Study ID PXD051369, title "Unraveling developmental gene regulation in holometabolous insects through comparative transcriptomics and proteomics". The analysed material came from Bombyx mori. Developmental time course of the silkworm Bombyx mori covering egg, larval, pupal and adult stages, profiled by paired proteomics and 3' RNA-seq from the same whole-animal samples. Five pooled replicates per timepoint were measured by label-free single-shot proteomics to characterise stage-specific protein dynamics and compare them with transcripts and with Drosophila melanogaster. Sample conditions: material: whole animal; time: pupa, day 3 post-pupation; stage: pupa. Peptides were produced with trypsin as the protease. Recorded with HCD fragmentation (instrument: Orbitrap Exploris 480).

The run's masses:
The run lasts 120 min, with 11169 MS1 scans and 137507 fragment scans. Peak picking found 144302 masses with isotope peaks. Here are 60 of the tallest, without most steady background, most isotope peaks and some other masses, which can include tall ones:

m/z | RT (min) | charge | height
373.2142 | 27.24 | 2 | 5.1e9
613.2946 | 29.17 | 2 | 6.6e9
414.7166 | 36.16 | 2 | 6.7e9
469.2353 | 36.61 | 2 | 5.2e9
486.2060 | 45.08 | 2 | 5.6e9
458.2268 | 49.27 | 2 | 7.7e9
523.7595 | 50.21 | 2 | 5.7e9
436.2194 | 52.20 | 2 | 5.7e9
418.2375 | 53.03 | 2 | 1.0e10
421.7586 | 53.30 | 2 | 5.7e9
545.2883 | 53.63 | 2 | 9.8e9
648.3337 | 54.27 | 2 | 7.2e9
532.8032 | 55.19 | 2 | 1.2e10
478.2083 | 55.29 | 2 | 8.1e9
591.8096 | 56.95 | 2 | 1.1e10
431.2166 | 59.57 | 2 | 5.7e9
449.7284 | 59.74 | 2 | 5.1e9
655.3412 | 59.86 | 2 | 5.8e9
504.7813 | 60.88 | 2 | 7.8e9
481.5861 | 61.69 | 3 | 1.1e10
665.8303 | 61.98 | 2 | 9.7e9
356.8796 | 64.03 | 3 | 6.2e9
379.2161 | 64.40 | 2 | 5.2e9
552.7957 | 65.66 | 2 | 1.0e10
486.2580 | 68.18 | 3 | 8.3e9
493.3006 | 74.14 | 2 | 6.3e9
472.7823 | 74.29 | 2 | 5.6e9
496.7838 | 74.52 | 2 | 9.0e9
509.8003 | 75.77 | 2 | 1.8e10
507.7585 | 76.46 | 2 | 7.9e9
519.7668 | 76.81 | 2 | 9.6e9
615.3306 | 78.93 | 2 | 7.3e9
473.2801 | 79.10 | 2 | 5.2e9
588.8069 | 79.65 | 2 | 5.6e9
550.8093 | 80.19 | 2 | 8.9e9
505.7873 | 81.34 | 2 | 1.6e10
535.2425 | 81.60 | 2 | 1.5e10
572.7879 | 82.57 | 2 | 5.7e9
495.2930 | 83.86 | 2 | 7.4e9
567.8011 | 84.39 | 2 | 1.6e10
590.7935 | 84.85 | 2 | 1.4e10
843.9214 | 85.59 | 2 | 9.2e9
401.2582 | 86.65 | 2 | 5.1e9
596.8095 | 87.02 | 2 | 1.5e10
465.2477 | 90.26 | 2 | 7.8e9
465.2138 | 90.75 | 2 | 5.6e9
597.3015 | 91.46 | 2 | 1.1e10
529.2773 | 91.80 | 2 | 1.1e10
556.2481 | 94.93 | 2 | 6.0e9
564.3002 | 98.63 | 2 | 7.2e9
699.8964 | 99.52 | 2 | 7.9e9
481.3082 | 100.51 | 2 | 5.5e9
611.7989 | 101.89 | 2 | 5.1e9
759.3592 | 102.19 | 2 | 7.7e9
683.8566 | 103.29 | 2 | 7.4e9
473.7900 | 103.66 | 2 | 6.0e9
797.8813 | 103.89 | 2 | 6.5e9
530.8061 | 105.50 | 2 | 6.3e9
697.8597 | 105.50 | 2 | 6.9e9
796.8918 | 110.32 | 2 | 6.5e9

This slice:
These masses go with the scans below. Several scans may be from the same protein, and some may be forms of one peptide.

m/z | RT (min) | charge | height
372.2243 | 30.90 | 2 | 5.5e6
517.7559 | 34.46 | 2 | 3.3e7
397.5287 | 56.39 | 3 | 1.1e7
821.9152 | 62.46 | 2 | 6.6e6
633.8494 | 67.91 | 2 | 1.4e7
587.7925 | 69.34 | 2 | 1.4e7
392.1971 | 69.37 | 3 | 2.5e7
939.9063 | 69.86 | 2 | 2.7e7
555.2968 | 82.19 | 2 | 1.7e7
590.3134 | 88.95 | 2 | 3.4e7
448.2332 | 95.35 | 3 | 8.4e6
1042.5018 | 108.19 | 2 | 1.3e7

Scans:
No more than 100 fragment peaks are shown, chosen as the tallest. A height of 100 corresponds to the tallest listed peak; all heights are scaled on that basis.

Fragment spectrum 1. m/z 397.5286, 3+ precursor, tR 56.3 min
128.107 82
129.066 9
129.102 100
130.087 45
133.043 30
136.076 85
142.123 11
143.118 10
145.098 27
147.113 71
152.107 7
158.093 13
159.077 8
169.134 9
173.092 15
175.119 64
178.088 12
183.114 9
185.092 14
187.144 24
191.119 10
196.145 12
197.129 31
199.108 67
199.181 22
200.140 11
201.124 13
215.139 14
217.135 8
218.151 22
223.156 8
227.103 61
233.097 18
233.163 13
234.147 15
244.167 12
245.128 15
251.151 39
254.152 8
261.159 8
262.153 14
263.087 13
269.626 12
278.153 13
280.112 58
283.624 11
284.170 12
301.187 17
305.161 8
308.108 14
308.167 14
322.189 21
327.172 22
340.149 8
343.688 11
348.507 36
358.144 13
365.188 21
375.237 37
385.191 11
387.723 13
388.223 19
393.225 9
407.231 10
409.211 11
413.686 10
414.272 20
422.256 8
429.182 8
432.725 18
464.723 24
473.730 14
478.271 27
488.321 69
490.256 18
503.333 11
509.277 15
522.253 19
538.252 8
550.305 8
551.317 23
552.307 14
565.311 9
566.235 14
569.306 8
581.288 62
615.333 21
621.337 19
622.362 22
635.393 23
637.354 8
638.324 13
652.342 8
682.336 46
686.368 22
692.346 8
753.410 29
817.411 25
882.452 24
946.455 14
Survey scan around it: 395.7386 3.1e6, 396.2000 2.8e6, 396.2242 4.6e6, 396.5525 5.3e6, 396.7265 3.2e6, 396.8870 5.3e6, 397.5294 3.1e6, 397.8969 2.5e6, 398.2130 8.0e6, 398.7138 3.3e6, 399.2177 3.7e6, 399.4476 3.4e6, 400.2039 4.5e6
Peak assignments: y(1) +K = 147.113, y(2) +A = 218.151, y(3) +M[Oxidation] = 365.188, y(4) +L = 478.271, y(5) +H = 615.333, y(5)^2+ = 308.167, y(6) +A = 686.368, y(6)^2+ = 343.688, y(7) +M = 817.411, y(7)^2+ = 409.211, y(8) +E = 946.455, y(8)^2+ = 473.730, y(9)^2+ +P = 522.253, y(9)^3+ = 348.507, b(2) +FP = 245.128, y(1)-H2O = 129.102, y(1)-NH3 = 130.087, y(2)-H2O = 200.140, y(2)-NH3 = 201.124, y(3)-CH4SO = 301.187, y(4)-CH4SO = 414.272, y(7)-CH4SO = 753.410, y(8)-CH4SO = 882.452, y(8)-H2O^2+ = 464.723, y(9)-CH4SO^2+ = 490.256, a(2) = 217.135
Leading candidate: FPEMAHLM[Oxidation]AK
How sure: secure, 99%
Alternatives: n/a

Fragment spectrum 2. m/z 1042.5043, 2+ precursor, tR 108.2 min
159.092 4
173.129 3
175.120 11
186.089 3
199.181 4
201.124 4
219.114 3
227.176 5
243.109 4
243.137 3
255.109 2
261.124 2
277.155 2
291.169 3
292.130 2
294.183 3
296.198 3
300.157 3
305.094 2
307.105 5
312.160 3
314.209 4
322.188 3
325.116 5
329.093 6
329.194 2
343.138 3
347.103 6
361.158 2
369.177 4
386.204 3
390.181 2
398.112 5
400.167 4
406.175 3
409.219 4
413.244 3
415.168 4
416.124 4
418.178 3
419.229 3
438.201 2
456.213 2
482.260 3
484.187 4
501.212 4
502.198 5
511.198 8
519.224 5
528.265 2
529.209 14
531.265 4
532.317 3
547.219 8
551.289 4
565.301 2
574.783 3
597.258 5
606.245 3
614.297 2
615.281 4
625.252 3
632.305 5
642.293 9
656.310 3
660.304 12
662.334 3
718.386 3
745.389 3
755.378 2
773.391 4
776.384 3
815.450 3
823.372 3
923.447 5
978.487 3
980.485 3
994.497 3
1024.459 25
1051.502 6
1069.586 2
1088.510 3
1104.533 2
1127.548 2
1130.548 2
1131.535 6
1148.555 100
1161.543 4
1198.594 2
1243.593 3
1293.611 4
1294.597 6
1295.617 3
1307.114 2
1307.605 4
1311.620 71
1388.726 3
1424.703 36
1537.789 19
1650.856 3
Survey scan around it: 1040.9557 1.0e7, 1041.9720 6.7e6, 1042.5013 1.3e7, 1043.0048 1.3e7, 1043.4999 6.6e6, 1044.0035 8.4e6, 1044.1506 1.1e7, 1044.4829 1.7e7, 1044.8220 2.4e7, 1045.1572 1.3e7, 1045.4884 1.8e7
Peak assignments: y(1) +R = 175.120, y(3) +GP = 329.194, y(6) +MTT = 662.334, y(8) +FN = 923.447, y(10) +GA = 1051.502, y(11) +P = 1148.555, y(11)^2+ = 574.783, y(12) +Y = 1311.620, y(12)^2+ = 656.310, y(13) +I = 1424.703, y(14) +L = 1537.789, b(3) +EGC[Carbamidomethyl] = 347.103, b(5) +SL = 547.219, b(6) +L = 660.304, b(7) +I = 773.391, y(11)-H2O = 1130.548, y(11)-NH3 = 1131.535, y(12)-H2O = 1293.611, y(12)-NH3 = 1294.597, b(3)-H2O = 329.093, b(4)-H2O = 416.124, b(5)-H2O = 529.209, b(6)-H2O = 642.293, b(7)-H2O = 755.378, a(5) = 519.224, a(6) = 632.305, a(7) = 745.389, int. SL-CO = 173.129, int. LL-CO = 199.181, int. SL = 201.124, int. AF = 219.114, int. LL = 227.176, int. YP = 261.124, int. IY = 277.155, int. SLL-H2O = 296.198, int. GC[Carbamidomethyl]S = 305.094, int. SLL = 314.209, int. C[Carbamidomethyl]SL = 361.158, int. GAFN = 390.181, int. GC[Carbamidomethyl]SL = 418.178
Leading candidate: EGC[Carbamidomethyl]SLLIYPGAFNMTTGPR
How sure: secure, 99%
Alternatives: n/a

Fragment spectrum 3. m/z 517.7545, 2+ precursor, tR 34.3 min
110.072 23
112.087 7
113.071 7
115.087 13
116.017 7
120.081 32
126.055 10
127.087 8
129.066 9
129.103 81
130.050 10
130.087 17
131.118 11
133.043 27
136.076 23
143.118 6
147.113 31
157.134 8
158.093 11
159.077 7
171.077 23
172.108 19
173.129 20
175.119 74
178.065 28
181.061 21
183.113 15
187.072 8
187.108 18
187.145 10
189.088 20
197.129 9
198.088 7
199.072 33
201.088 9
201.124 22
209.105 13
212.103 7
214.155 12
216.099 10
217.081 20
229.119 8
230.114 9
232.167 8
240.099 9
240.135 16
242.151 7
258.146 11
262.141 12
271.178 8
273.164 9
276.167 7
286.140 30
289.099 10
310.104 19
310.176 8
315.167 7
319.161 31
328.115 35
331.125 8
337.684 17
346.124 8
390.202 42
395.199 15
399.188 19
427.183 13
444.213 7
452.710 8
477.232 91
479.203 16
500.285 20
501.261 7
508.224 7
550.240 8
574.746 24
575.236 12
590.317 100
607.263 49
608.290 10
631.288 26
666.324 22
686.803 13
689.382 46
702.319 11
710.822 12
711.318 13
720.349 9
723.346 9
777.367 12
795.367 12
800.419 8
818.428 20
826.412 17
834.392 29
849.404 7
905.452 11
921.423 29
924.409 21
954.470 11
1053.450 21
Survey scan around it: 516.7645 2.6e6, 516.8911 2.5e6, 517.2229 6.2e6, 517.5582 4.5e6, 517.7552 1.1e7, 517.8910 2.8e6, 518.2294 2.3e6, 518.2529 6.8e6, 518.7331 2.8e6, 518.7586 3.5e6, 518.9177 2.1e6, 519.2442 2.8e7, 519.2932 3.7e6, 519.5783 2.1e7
Peak assignments: y(1) +K = 147.113, y(2) +D = 262.141, y(3) +G = 319.161, y(4) +A = 390.202, y(5) +S = 477.232, y(6) +L = 590.317, y(7) +V = 689.382, y(8) +E = 818.428, y(9) +S = 905.452, b(2) +ES = 217.081, b(3) +E = 346.124, y(1)-H2O = 129.103, y(1)-NH3 = 130.087, y(5)-H2O^2+ = 230.114, y(8)-H2O = 800.419, b(2)-H2O = 199.072, b(3)-H2O = 328.115, b(4)-H2O = 427.183, a(2) = 189.088, int. SAG-H2O = 198.088, int. SAG = 216.099, int. SAGD = 331.125
Leading candidate: ESEVLSAGDK
How sure: secure, 99%
Alternatives: n/a
Looks chimeric with: IQEKEEEFENTR, 3+, precursor 517.91. Ions: y(1) = 175.119, b(2) = 242.151, y(2) = 276.167, y(5) = 666.324, y(6) = 795.367, y(7) = 924.409, y(8) = 1053.450

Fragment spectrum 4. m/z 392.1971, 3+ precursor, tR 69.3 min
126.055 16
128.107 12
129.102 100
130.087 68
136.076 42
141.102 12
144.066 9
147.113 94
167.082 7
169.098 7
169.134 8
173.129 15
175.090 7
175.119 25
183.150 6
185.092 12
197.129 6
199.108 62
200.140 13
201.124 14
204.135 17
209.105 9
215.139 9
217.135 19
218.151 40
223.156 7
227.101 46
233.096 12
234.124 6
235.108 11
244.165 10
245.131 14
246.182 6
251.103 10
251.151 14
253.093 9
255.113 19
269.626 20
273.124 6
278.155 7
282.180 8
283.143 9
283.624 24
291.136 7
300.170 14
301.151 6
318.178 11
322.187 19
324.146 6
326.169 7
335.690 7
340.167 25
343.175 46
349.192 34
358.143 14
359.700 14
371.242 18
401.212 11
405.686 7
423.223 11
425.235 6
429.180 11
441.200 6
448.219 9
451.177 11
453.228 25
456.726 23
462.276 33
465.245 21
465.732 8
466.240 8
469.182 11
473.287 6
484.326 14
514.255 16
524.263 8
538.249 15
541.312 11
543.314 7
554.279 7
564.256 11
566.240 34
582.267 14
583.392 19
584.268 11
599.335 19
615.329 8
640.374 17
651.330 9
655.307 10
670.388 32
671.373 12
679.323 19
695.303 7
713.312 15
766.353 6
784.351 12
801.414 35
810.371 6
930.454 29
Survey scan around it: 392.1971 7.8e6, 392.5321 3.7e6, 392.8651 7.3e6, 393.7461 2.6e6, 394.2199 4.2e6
Relative to scan 1, the neutral mass is about 15.99 Da lighter. Shared peaks include scan 1's b(2), y(1) and y(2). Moved by the same mass, divided by the ion's charge: scan 1's y(3) to 349.192, y(4) to 462.276, y(5) to 599.335, y(5)^2+ to 300.170, y(6)^2+ to 335.690.
Peak assignments: y(1) +K = 147.113, y(2) +A = 218.151, y(3) +M = 349.192, y(4) +L = 462.276, y(5) +H = 599.335, y(5)^2+ = 300.170, y(6)^2+ +A = 335.690, y(7) +M = 801.414, y(7)^2+ = 401.212, y(8) +E = 930.454, y(8)^2+ = 465.732, y(9)^2+ +P = 514.255, y(9)^3+ = 343.175, b(2) +FP = 245.131, b(6) = 713.312, y(1)-H2O = 129.102, y(1)-NH3 = 130.087, y(2)-H2O = 200.140, y(2)-NH3 = 201.124, y(8)-H2O^2+ = 456.726, b(6)-H2O = 695.303, a(2) = 217.135, int. AHL = 322.187, int. PEM = 358.143, int. PEMA = 429.180, int. MAHL = 453.228, int. PEMAH = 566.240, int. PEMAHL = 679.323
Leading candidate: FPEMAHLMAK
How sure: secure, 99%
Alternatives: n/a

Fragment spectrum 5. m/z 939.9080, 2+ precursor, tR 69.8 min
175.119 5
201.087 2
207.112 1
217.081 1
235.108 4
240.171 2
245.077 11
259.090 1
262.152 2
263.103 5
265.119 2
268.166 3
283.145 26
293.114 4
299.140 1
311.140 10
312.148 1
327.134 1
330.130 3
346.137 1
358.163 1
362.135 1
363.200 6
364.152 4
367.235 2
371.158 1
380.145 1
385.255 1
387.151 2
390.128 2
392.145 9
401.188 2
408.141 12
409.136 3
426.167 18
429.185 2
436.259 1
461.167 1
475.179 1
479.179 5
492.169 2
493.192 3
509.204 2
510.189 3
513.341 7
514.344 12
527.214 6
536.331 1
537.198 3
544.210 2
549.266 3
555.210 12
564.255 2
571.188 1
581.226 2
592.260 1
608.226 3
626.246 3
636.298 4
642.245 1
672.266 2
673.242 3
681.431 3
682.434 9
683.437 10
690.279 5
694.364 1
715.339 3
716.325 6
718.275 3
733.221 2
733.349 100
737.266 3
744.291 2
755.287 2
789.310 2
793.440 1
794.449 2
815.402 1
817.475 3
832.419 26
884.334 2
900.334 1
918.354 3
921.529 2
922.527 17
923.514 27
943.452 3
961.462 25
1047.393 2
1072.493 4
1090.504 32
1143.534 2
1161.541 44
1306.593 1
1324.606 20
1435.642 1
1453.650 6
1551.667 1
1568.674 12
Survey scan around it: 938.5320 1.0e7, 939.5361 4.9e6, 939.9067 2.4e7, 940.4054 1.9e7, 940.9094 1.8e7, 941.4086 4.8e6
Peak assignments: y(1) +R = 175.119, y(2) +S = 262.152, y(3) +T = 363.200, y(5) +GE = 549.266, y(6) +S = 636.298, y(7) +P = 733.349, y(8) +V = 832.419, y(9) +E = 961.462, y(10) +E = 1090.504, y(11) +A = 1161.541, y(12) +Y = 1324.606, y(13) +E = 1453.650, y(14) +D = 1568.674, b(2) +YF = 311.140, b(3) +D = 426.167, b(4) +E = 555.210, b(5) +Y = 718.275, b(6) +A = 789.310, b(7) +E = 918.354, b(8) +E = 1047.393, y(7)-H2O = 715.339, y(7)-NH3 = 716.325, y(9)-H2O = 943.452, y(10)-H2O = 1072.493, y(11)-H2O = 1143.534, y(12)-H2O = 1306.593, y(13)-H2O = 1435.642, b(4)-H2O = 537.198, a(2) = 283.145, a(4) = 527.214, a(5) = 690.279, int. AE = 201.087, int. YA-CO = 207.112, int. DE-CO = 217.081, int. YA = 235.108, int. DE = 245.077, int. FD = 263.103, int. EY-CO = 265.119, int. EY = 293.114, int. AEE = 330.130, int. EEV = 358.163, int. EYA = 364.152, int. PSGE = 371.158, int. DEY-H2O = 390.128, int. FDE = 392.145, int. DEY = 408.141, int. DEYA = 479.179, int. EYAE = 493.192
Leading candidate: YFDEYAEEVPSGETSR
How sure: secure, 99%
Alternatives: n/a

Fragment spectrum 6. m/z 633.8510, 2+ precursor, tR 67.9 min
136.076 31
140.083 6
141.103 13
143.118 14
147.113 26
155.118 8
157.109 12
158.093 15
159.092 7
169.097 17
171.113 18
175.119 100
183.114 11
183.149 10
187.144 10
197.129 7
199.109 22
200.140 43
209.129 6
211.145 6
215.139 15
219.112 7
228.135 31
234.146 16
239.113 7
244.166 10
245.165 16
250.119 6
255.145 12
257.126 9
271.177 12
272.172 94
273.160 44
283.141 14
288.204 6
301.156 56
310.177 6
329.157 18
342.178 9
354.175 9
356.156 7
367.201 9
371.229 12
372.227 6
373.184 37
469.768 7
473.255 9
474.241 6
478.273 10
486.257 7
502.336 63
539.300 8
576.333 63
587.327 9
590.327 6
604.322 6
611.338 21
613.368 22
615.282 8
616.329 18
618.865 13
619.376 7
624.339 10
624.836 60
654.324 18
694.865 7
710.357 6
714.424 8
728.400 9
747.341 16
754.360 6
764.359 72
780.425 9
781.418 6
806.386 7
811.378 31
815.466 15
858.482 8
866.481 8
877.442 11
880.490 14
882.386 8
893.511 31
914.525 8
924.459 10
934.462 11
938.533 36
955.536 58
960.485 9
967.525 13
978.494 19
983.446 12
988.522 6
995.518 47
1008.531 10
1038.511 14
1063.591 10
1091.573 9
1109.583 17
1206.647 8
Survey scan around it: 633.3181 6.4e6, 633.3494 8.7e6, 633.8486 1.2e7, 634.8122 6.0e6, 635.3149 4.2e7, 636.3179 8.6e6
Peak assignments: y(1) +R = 175.119, y(2) +I = 288.204, y(4) +IT = 502.336, y(6) +YD = 780.425, y(7) +I = 893.511, y(8) +D = 1008.531, y(9) +T = 1109.583, b(3) +RTD = 373.184, b(6) +IYD = 764.359, b(7) +I = 877.442, b(8) +T = 978.494, b(9) +I = 1091.573, y(1)-H2O = 157.109, y(1)-NH3 = 158.093, y(2)-NH3 = 271.177, y(3)-NH3 = 372.227, b(3)-NH3 = 356.156, b(8)-H2O = 960.485, precursor-H2O^2+ = 624.339, precursor-NH3^2+ = 624.836, imm. Y = 136.076
Leading candidate: RTDIYDITIR picked at isotope +1
How sure: secure, 99%
Alternatives: n/a

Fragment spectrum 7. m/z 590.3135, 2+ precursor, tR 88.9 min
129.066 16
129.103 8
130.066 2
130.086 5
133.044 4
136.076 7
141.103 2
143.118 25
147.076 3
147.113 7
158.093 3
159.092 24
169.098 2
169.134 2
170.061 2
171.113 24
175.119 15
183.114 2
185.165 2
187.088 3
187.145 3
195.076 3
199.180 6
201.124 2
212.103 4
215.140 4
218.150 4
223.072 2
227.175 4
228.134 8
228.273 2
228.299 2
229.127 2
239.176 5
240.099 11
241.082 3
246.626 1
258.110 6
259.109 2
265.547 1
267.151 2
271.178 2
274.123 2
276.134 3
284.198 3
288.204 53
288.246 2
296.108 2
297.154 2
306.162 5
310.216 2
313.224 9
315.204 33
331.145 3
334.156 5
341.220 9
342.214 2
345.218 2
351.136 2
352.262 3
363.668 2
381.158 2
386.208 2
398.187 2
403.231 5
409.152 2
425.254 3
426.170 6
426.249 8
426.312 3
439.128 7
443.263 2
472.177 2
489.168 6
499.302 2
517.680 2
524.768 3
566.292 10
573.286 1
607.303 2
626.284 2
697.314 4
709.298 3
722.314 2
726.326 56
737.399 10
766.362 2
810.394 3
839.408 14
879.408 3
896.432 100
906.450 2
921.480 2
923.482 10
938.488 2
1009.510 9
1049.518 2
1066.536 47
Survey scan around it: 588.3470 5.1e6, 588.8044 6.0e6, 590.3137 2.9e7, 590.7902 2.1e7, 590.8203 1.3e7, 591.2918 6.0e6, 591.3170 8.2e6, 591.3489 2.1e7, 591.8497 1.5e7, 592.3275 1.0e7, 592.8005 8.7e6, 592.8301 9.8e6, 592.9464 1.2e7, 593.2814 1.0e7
Peak assignments: y(1) +R = 175.119, y(2) +L = 288.204, y(3) +D = 403.231, y(4) +Y = 566.292, y(5) +C[Carbamidomethyl] = 726.326, y(5)^2+ = 363.668, y(6) +I = 839.408, y(7) +G = 896.432, y(8) +I = 1009.510, y(9) +G = 1066.536, b(2) +IG = 171.113, b(3) +I = 284.198, b(4) +G = 341.220, y(1)-NH3 = 158.093, y(2)-NH3 = 271.178, y(3)-NH3 = 386.208, y(5)-NH3 = 709.298, y(7)-NH3 = 879.408, y(9)-NH3 = 1049.518, y(9)-H2O^2+ = 524.768, a(2) = 143.118, a(4) = 313.224, int. GIG = 228.134, int. IC[Carbamidomethyl] = 274.123, int. GIC[Carbamidomethyl] = 331.145, int. C[Carbamidomethyl]YD = 439.128, imm. C(cam) = 133.044, imm. Y = 136.076
Leading candidate: IGIGIC[Carbamidomethyl]YDLR
How sure: secure, 99%
Alternatives: n/a

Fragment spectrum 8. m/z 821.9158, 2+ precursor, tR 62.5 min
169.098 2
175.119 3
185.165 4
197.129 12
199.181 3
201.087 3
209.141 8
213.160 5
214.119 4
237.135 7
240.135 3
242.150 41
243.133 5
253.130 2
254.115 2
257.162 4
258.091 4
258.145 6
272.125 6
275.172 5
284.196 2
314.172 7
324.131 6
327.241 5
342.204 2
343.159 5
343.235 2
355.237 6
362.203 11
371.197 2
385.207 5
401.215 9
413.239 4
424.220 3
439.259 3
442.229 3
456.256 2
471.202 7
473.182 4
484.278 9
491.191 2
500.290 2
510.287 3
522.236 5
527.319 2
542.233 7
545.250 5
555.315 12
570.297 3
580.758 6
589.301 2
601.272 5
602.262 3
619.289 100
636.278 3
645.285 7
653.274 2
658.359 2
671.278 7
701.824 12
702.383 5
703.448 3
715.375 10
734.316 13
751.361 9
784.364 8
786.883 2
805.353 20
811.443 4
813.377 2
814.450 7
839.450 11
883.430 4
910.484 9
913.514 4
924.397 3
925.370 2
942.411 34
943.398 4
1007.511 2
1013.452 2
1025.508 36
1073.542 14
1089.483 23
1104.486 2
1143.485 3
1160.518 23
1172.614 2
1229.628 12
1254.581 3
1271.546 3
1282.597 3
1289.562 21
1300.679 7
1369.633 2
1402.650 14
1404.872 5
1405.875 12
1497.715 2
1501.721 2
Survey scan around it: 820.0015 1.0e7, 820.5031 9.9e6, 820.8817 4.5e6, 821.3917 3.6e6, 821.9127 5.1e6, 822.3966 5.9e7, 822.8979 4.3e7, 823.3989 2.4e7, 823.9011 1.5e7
Peak assignments: y(1) +R = 175.119, y(3) +PE = 401.215, y(4) +V = 500.290, y(6) +GT = 658.359, y(7) +G = 715.375, y(8) +V = 814.450, y(9) +V = 913.514, y(10) +C[Carbamidomethyl] = 1073.542, y(11) +V = 1172.614, y(12) +G = 1229.628, y(13) +A = 1300.679, b(3) +AAA = 214.119, b(4) +E = 343.159, b(7) +AGV = 570.297
Leading candidate: AAAEAGVC[Carbamidomethyl]VVGGTVPER
How sure: probable, 90%
Alternatives: n/a

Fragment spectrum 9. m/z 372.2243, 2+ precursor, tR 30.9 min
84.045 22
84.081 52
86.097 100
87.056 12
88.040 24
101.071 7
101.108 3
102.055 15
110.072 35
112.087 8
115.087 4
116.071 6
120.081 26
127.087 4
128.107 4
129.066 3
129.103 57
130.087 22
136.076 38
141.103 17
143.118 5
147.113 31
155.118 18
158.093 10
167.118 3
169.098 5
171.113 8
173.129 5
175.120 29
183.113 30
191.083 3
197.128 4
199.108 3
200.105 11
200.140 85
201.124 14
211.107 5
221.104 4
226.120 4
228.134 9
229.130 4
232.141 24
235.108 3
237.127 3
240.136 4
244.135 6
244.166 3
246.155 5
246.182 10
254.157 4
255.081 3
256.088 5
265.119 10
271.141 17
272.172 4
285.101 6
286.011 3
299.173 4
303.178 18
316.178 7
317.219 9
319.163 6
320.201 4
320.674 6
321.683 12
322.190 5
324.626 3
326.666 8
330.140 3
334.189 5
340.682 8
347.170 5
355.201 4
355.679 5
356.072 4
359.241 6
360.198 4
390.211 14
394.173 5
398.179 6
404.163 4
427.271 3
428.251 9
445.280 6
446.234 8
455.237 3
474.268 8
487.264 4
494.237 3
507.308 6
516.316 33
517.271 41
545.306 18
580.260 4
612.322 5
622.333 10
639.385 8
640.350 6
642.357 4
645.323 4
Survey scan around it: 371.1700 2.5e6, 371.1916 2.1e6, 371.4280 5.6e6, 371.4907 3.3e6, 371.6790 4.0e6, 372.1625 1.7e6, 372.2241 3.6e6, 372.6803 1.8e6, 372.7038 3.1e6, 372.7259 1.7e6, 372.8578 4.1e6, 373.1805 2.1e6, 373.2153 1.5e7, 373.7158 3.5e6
Peak assignments: y(1) +K = 147.113, y(2) +V = 246.182, y(3) +A = 317.219, y(4) +Q = 445.280, y(5) +A = 516.316, b(2) +NI = 228.134, b(3) +A = 299.173, y(1)-H2O = 129.103, y(1)-NH3 = 130.087, y(4)-H2O = 427.271, y(4)-NH3 = 428.251, b(2)-NH3 = 211.107, a(1) = 87.056, a(2) = 200.140, int. AQA = 271.141, imm. Q-NH3 = 84.045, imm. K-NH3 = 84.081, imm. L/I = 86.097, imm. Q = 101.071, imm. K = 101.108
Leading candidate: NIAQAVK
How sure: secure, 99%
Alternatives: n/a

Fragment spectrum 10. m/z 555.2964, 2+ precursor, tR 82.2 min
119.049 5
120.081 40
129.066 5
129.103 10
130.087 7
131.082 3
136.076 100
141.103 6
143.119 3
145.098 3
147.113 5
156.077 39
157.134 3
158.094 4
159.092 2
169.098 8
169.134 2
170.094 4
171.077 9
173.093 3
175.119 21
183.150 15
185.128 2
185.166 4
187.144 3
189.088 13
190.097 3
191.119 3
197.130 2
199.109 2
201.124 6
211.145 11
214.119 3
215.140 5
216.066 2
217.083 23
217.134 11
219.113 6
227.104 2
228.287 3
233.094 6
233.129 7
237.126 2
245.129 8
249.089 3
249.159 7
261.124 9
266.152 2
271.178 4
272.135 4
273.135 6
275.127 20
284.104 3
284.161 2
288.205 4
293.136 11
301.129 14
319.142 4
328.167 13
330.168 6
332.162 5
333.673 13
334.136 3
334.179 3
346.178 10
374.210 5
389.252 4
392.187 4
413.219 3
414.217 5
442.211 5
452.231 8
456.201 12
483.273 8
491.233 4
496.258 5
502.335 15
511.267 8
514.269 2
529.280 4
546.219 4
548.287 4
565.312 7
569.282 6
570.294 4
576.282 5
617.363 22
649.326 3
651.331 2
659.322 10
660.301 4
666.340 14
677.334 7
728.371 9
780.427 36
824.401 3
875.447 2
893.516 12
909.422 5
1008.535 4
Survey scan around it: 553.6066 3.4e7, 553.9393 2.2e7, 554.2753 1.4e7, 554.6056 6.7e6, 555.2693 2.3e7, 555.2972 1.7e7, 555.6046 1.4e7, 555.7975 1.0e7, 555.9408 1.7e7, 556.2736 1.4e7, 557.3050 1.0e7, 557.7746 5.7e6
Peak assignments: y(1) +R = 175.119, y(2) +I = 288.205, y(3) +T = 389.252, y(4) +I = 502.335, y(5) +D = 617.363, y(6) +Y = 780.427, y(7) +I = 893.516, y(8) +D = 1008.535, b(2) +TD = 217.083, b(3) +I = 330.168, y(1)-NH3 = 158.094, y(2)-NH3 = 271.178, y(8)-NH3^2+ = 496.258, a(2) = 189.088, imm. Y = 136.076
Leading candidate: TDIYDITIR
How sure: secure, 99%
Alternatives: n/a
Looks chimeric with: YPAPFTYSAPIYHH, 3+, precursor 555.27. Ions: y(1) = 156.077, b(2) = 261.124, y(2) = 293.136, b(3) = 332.162, y(3) = 456.201, y(4) = 569.282, b(5) = 576.282, y(5) = 666.340, b(6) = 677.334, y(7) = 824.401

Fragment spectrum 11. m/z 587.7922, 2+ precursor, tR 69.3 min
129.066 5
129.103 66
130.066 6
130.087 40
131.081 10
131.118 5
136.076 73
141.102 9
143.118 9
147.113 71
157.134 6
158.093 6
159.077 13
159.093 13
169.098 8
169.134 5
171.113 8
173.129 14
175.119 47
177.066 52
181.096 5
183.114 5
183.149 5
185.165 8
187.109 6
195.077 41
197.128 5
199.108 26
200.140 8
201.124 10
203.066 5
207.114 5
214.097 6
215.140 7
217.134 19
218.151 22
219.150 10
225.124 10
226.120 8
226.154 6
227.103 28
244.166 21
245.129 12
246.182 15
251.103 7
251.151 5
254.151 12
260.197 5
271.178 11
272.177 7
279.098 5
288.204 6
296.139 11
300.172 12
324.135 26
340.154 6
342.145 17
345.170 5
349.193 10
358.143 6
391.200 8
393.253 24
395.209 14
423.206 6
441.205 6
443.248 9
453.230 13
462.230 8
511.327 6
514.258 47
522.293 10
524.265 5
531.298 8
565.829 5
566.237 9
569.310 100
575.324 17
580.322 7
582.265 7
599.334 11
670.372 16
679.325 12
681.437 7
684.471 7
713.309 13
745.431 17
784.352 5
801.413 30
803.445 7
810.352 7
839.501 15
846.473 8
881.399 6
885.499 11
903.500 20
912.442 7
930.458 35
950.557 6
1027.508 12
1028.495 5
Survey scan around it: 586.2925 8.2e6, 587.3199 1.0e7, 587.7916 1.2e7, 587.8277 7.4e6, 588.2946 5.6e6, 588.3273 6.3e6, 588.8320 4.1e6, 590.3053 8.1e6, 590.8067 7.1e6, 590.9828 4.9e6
The same neutral mass as scan 4, at another charge and at about the same time. The peaks in common include that scan's y(1), y(2), y(3), y(5), y(5)^2+, y(7), y(8) and y(9)^2+.
Peak assignments: y(1) +K = 147.113, y(2) +A = 218.151, y(3) +M = 349.193, y(5) +HL = 599.334, y(5)^2+ = 300.172, y(6) +A = 670.372, y(7) +M = 801.413, y(8) +E = 930.458, y(9) +P = 1027.508, y(9)^2+ = 514.258, b(2) +FP = 245.129, b(6) = 713.309, y(1)-H2O = 129.103, y(1)-NH3 = 130.087, y(2)-H2O = 200.140, y(2)-NH3 = 201.124, y(8)-H2O = 912.442, a(2) = 217.134, int. PEM = 358.143, int. MAHL = 453.230, int. PEMAH = 566.237, int. PEMAHL = 679.325
Leading candidate: FPEMAHLMAK
How sure: secure, 99%
Alternatives: n/a

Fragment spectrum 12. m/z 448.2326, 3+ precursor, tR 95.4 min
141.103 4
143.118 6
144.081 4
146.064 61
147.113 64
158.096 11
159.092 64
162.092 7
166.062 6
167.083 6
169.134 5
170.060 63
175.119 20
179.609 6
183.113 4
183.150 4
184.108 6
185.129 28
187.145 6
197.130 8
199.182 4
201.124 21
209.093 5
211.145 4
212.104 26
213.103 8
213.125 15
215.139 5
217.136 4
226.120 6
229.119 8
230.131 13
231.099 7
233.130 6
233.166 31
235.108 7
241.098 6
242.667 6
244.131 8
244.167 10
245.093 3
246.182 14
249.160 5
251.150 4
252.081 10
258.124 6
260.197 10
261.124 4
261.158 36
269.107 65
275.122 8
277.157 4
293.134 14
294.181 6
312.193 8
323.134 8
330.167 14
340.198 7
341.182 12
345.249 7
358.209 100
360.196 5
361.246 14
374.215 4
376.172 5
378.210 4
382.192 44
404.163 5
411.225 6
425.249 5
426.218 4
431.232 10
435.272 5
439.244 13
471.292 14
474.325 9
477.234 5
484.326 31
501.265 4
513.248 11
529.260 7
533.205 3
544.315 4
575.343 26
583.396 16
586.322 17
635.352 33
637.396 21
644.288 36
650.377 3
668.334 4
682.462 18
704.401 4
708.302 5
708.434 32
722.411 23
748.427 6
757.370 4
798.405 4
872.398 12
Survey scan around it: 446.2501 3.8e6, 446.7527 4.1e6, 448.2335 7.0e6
Peak assignments: y(1) +K = 147.113, y(2) +N = 261.158, y(3) +P = 358.209, y(3)^2+ = 179.609, y(4) +I = 471.292, y(5) +D = 586.322, b(2) +MH = 269.107, b(3) +L = 382.192, b(4) +F = 529.260, b(5) +D = 644.288, b(6) +I = 757.370, b(7) +D = 872.398, y(2)-NH3 = 244.131, y(3)-H2O = 340.198, y(3)-NH3 = 341.182, a(4) = 501.265, int. HLFD = 513.248
Leading candidate: MHLFDIDIPNK
How sure: secure, 99%
Alternatives: n/a

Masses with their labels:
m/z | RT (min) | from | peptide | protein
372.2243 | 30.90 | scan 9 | NIAQAVK | omega-amidase (A0A8R2ASI7)
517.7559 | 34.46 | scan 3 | ESEVLSAGDK | omega-amidase (A0A8R2ASI7)
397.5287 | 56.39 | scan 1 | FPEMAHLM[Oxidation]AK | omega-amidase (A0A8R2ASI7)
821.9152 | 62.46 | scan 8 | AAAEAGVC[Carbamidomethyl]VVGGTVPER | omega-amidase (A0A8R2ASI7)
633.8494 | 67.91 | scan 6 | RTDIYDITIR picked at isotope +1 | omega-amidase (A0A8R2ASI7)
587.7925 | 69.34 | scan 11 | FPEMAHLMAK | omega-amidase (A0A8R2ASI7)
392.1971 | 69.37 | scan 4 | FPEMAHLMAK | omega-amidase (A0A8R2ASI7)
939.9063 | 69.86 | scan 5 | YFDEYAEEVPSGETSR | omega-amidase (A0A8R2ASI7)
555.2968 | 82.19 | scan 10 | TDIYDITIR | omega-amidase (A0A8R2ASI7)
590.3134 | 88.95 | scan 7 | IGIGIC[Carbamidomethyl]YDLR | omega-amidase (A0A8R2ASI7)
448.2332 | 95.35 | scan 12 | MHLFDIDIPNK | omega-amidase (A0A8R2ASI7)
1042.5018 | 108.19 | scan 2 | EGC[Carbamidomethyl]SLLIYPGAFNMTTGPR | omega-amidase (A0A8R2ASI7)

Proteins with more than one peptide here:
- Scans 1, 2, 3, 4, 5, 6, 7, 8, 9, 10, 11 and 12: 10 peptides of omega-amidase (101736797, A0A8R2ASI7). These scans cover residues 38-44, 71-86, 91-107, 132-142, 147-156, 167-205 and 284-293 of its 294 residues.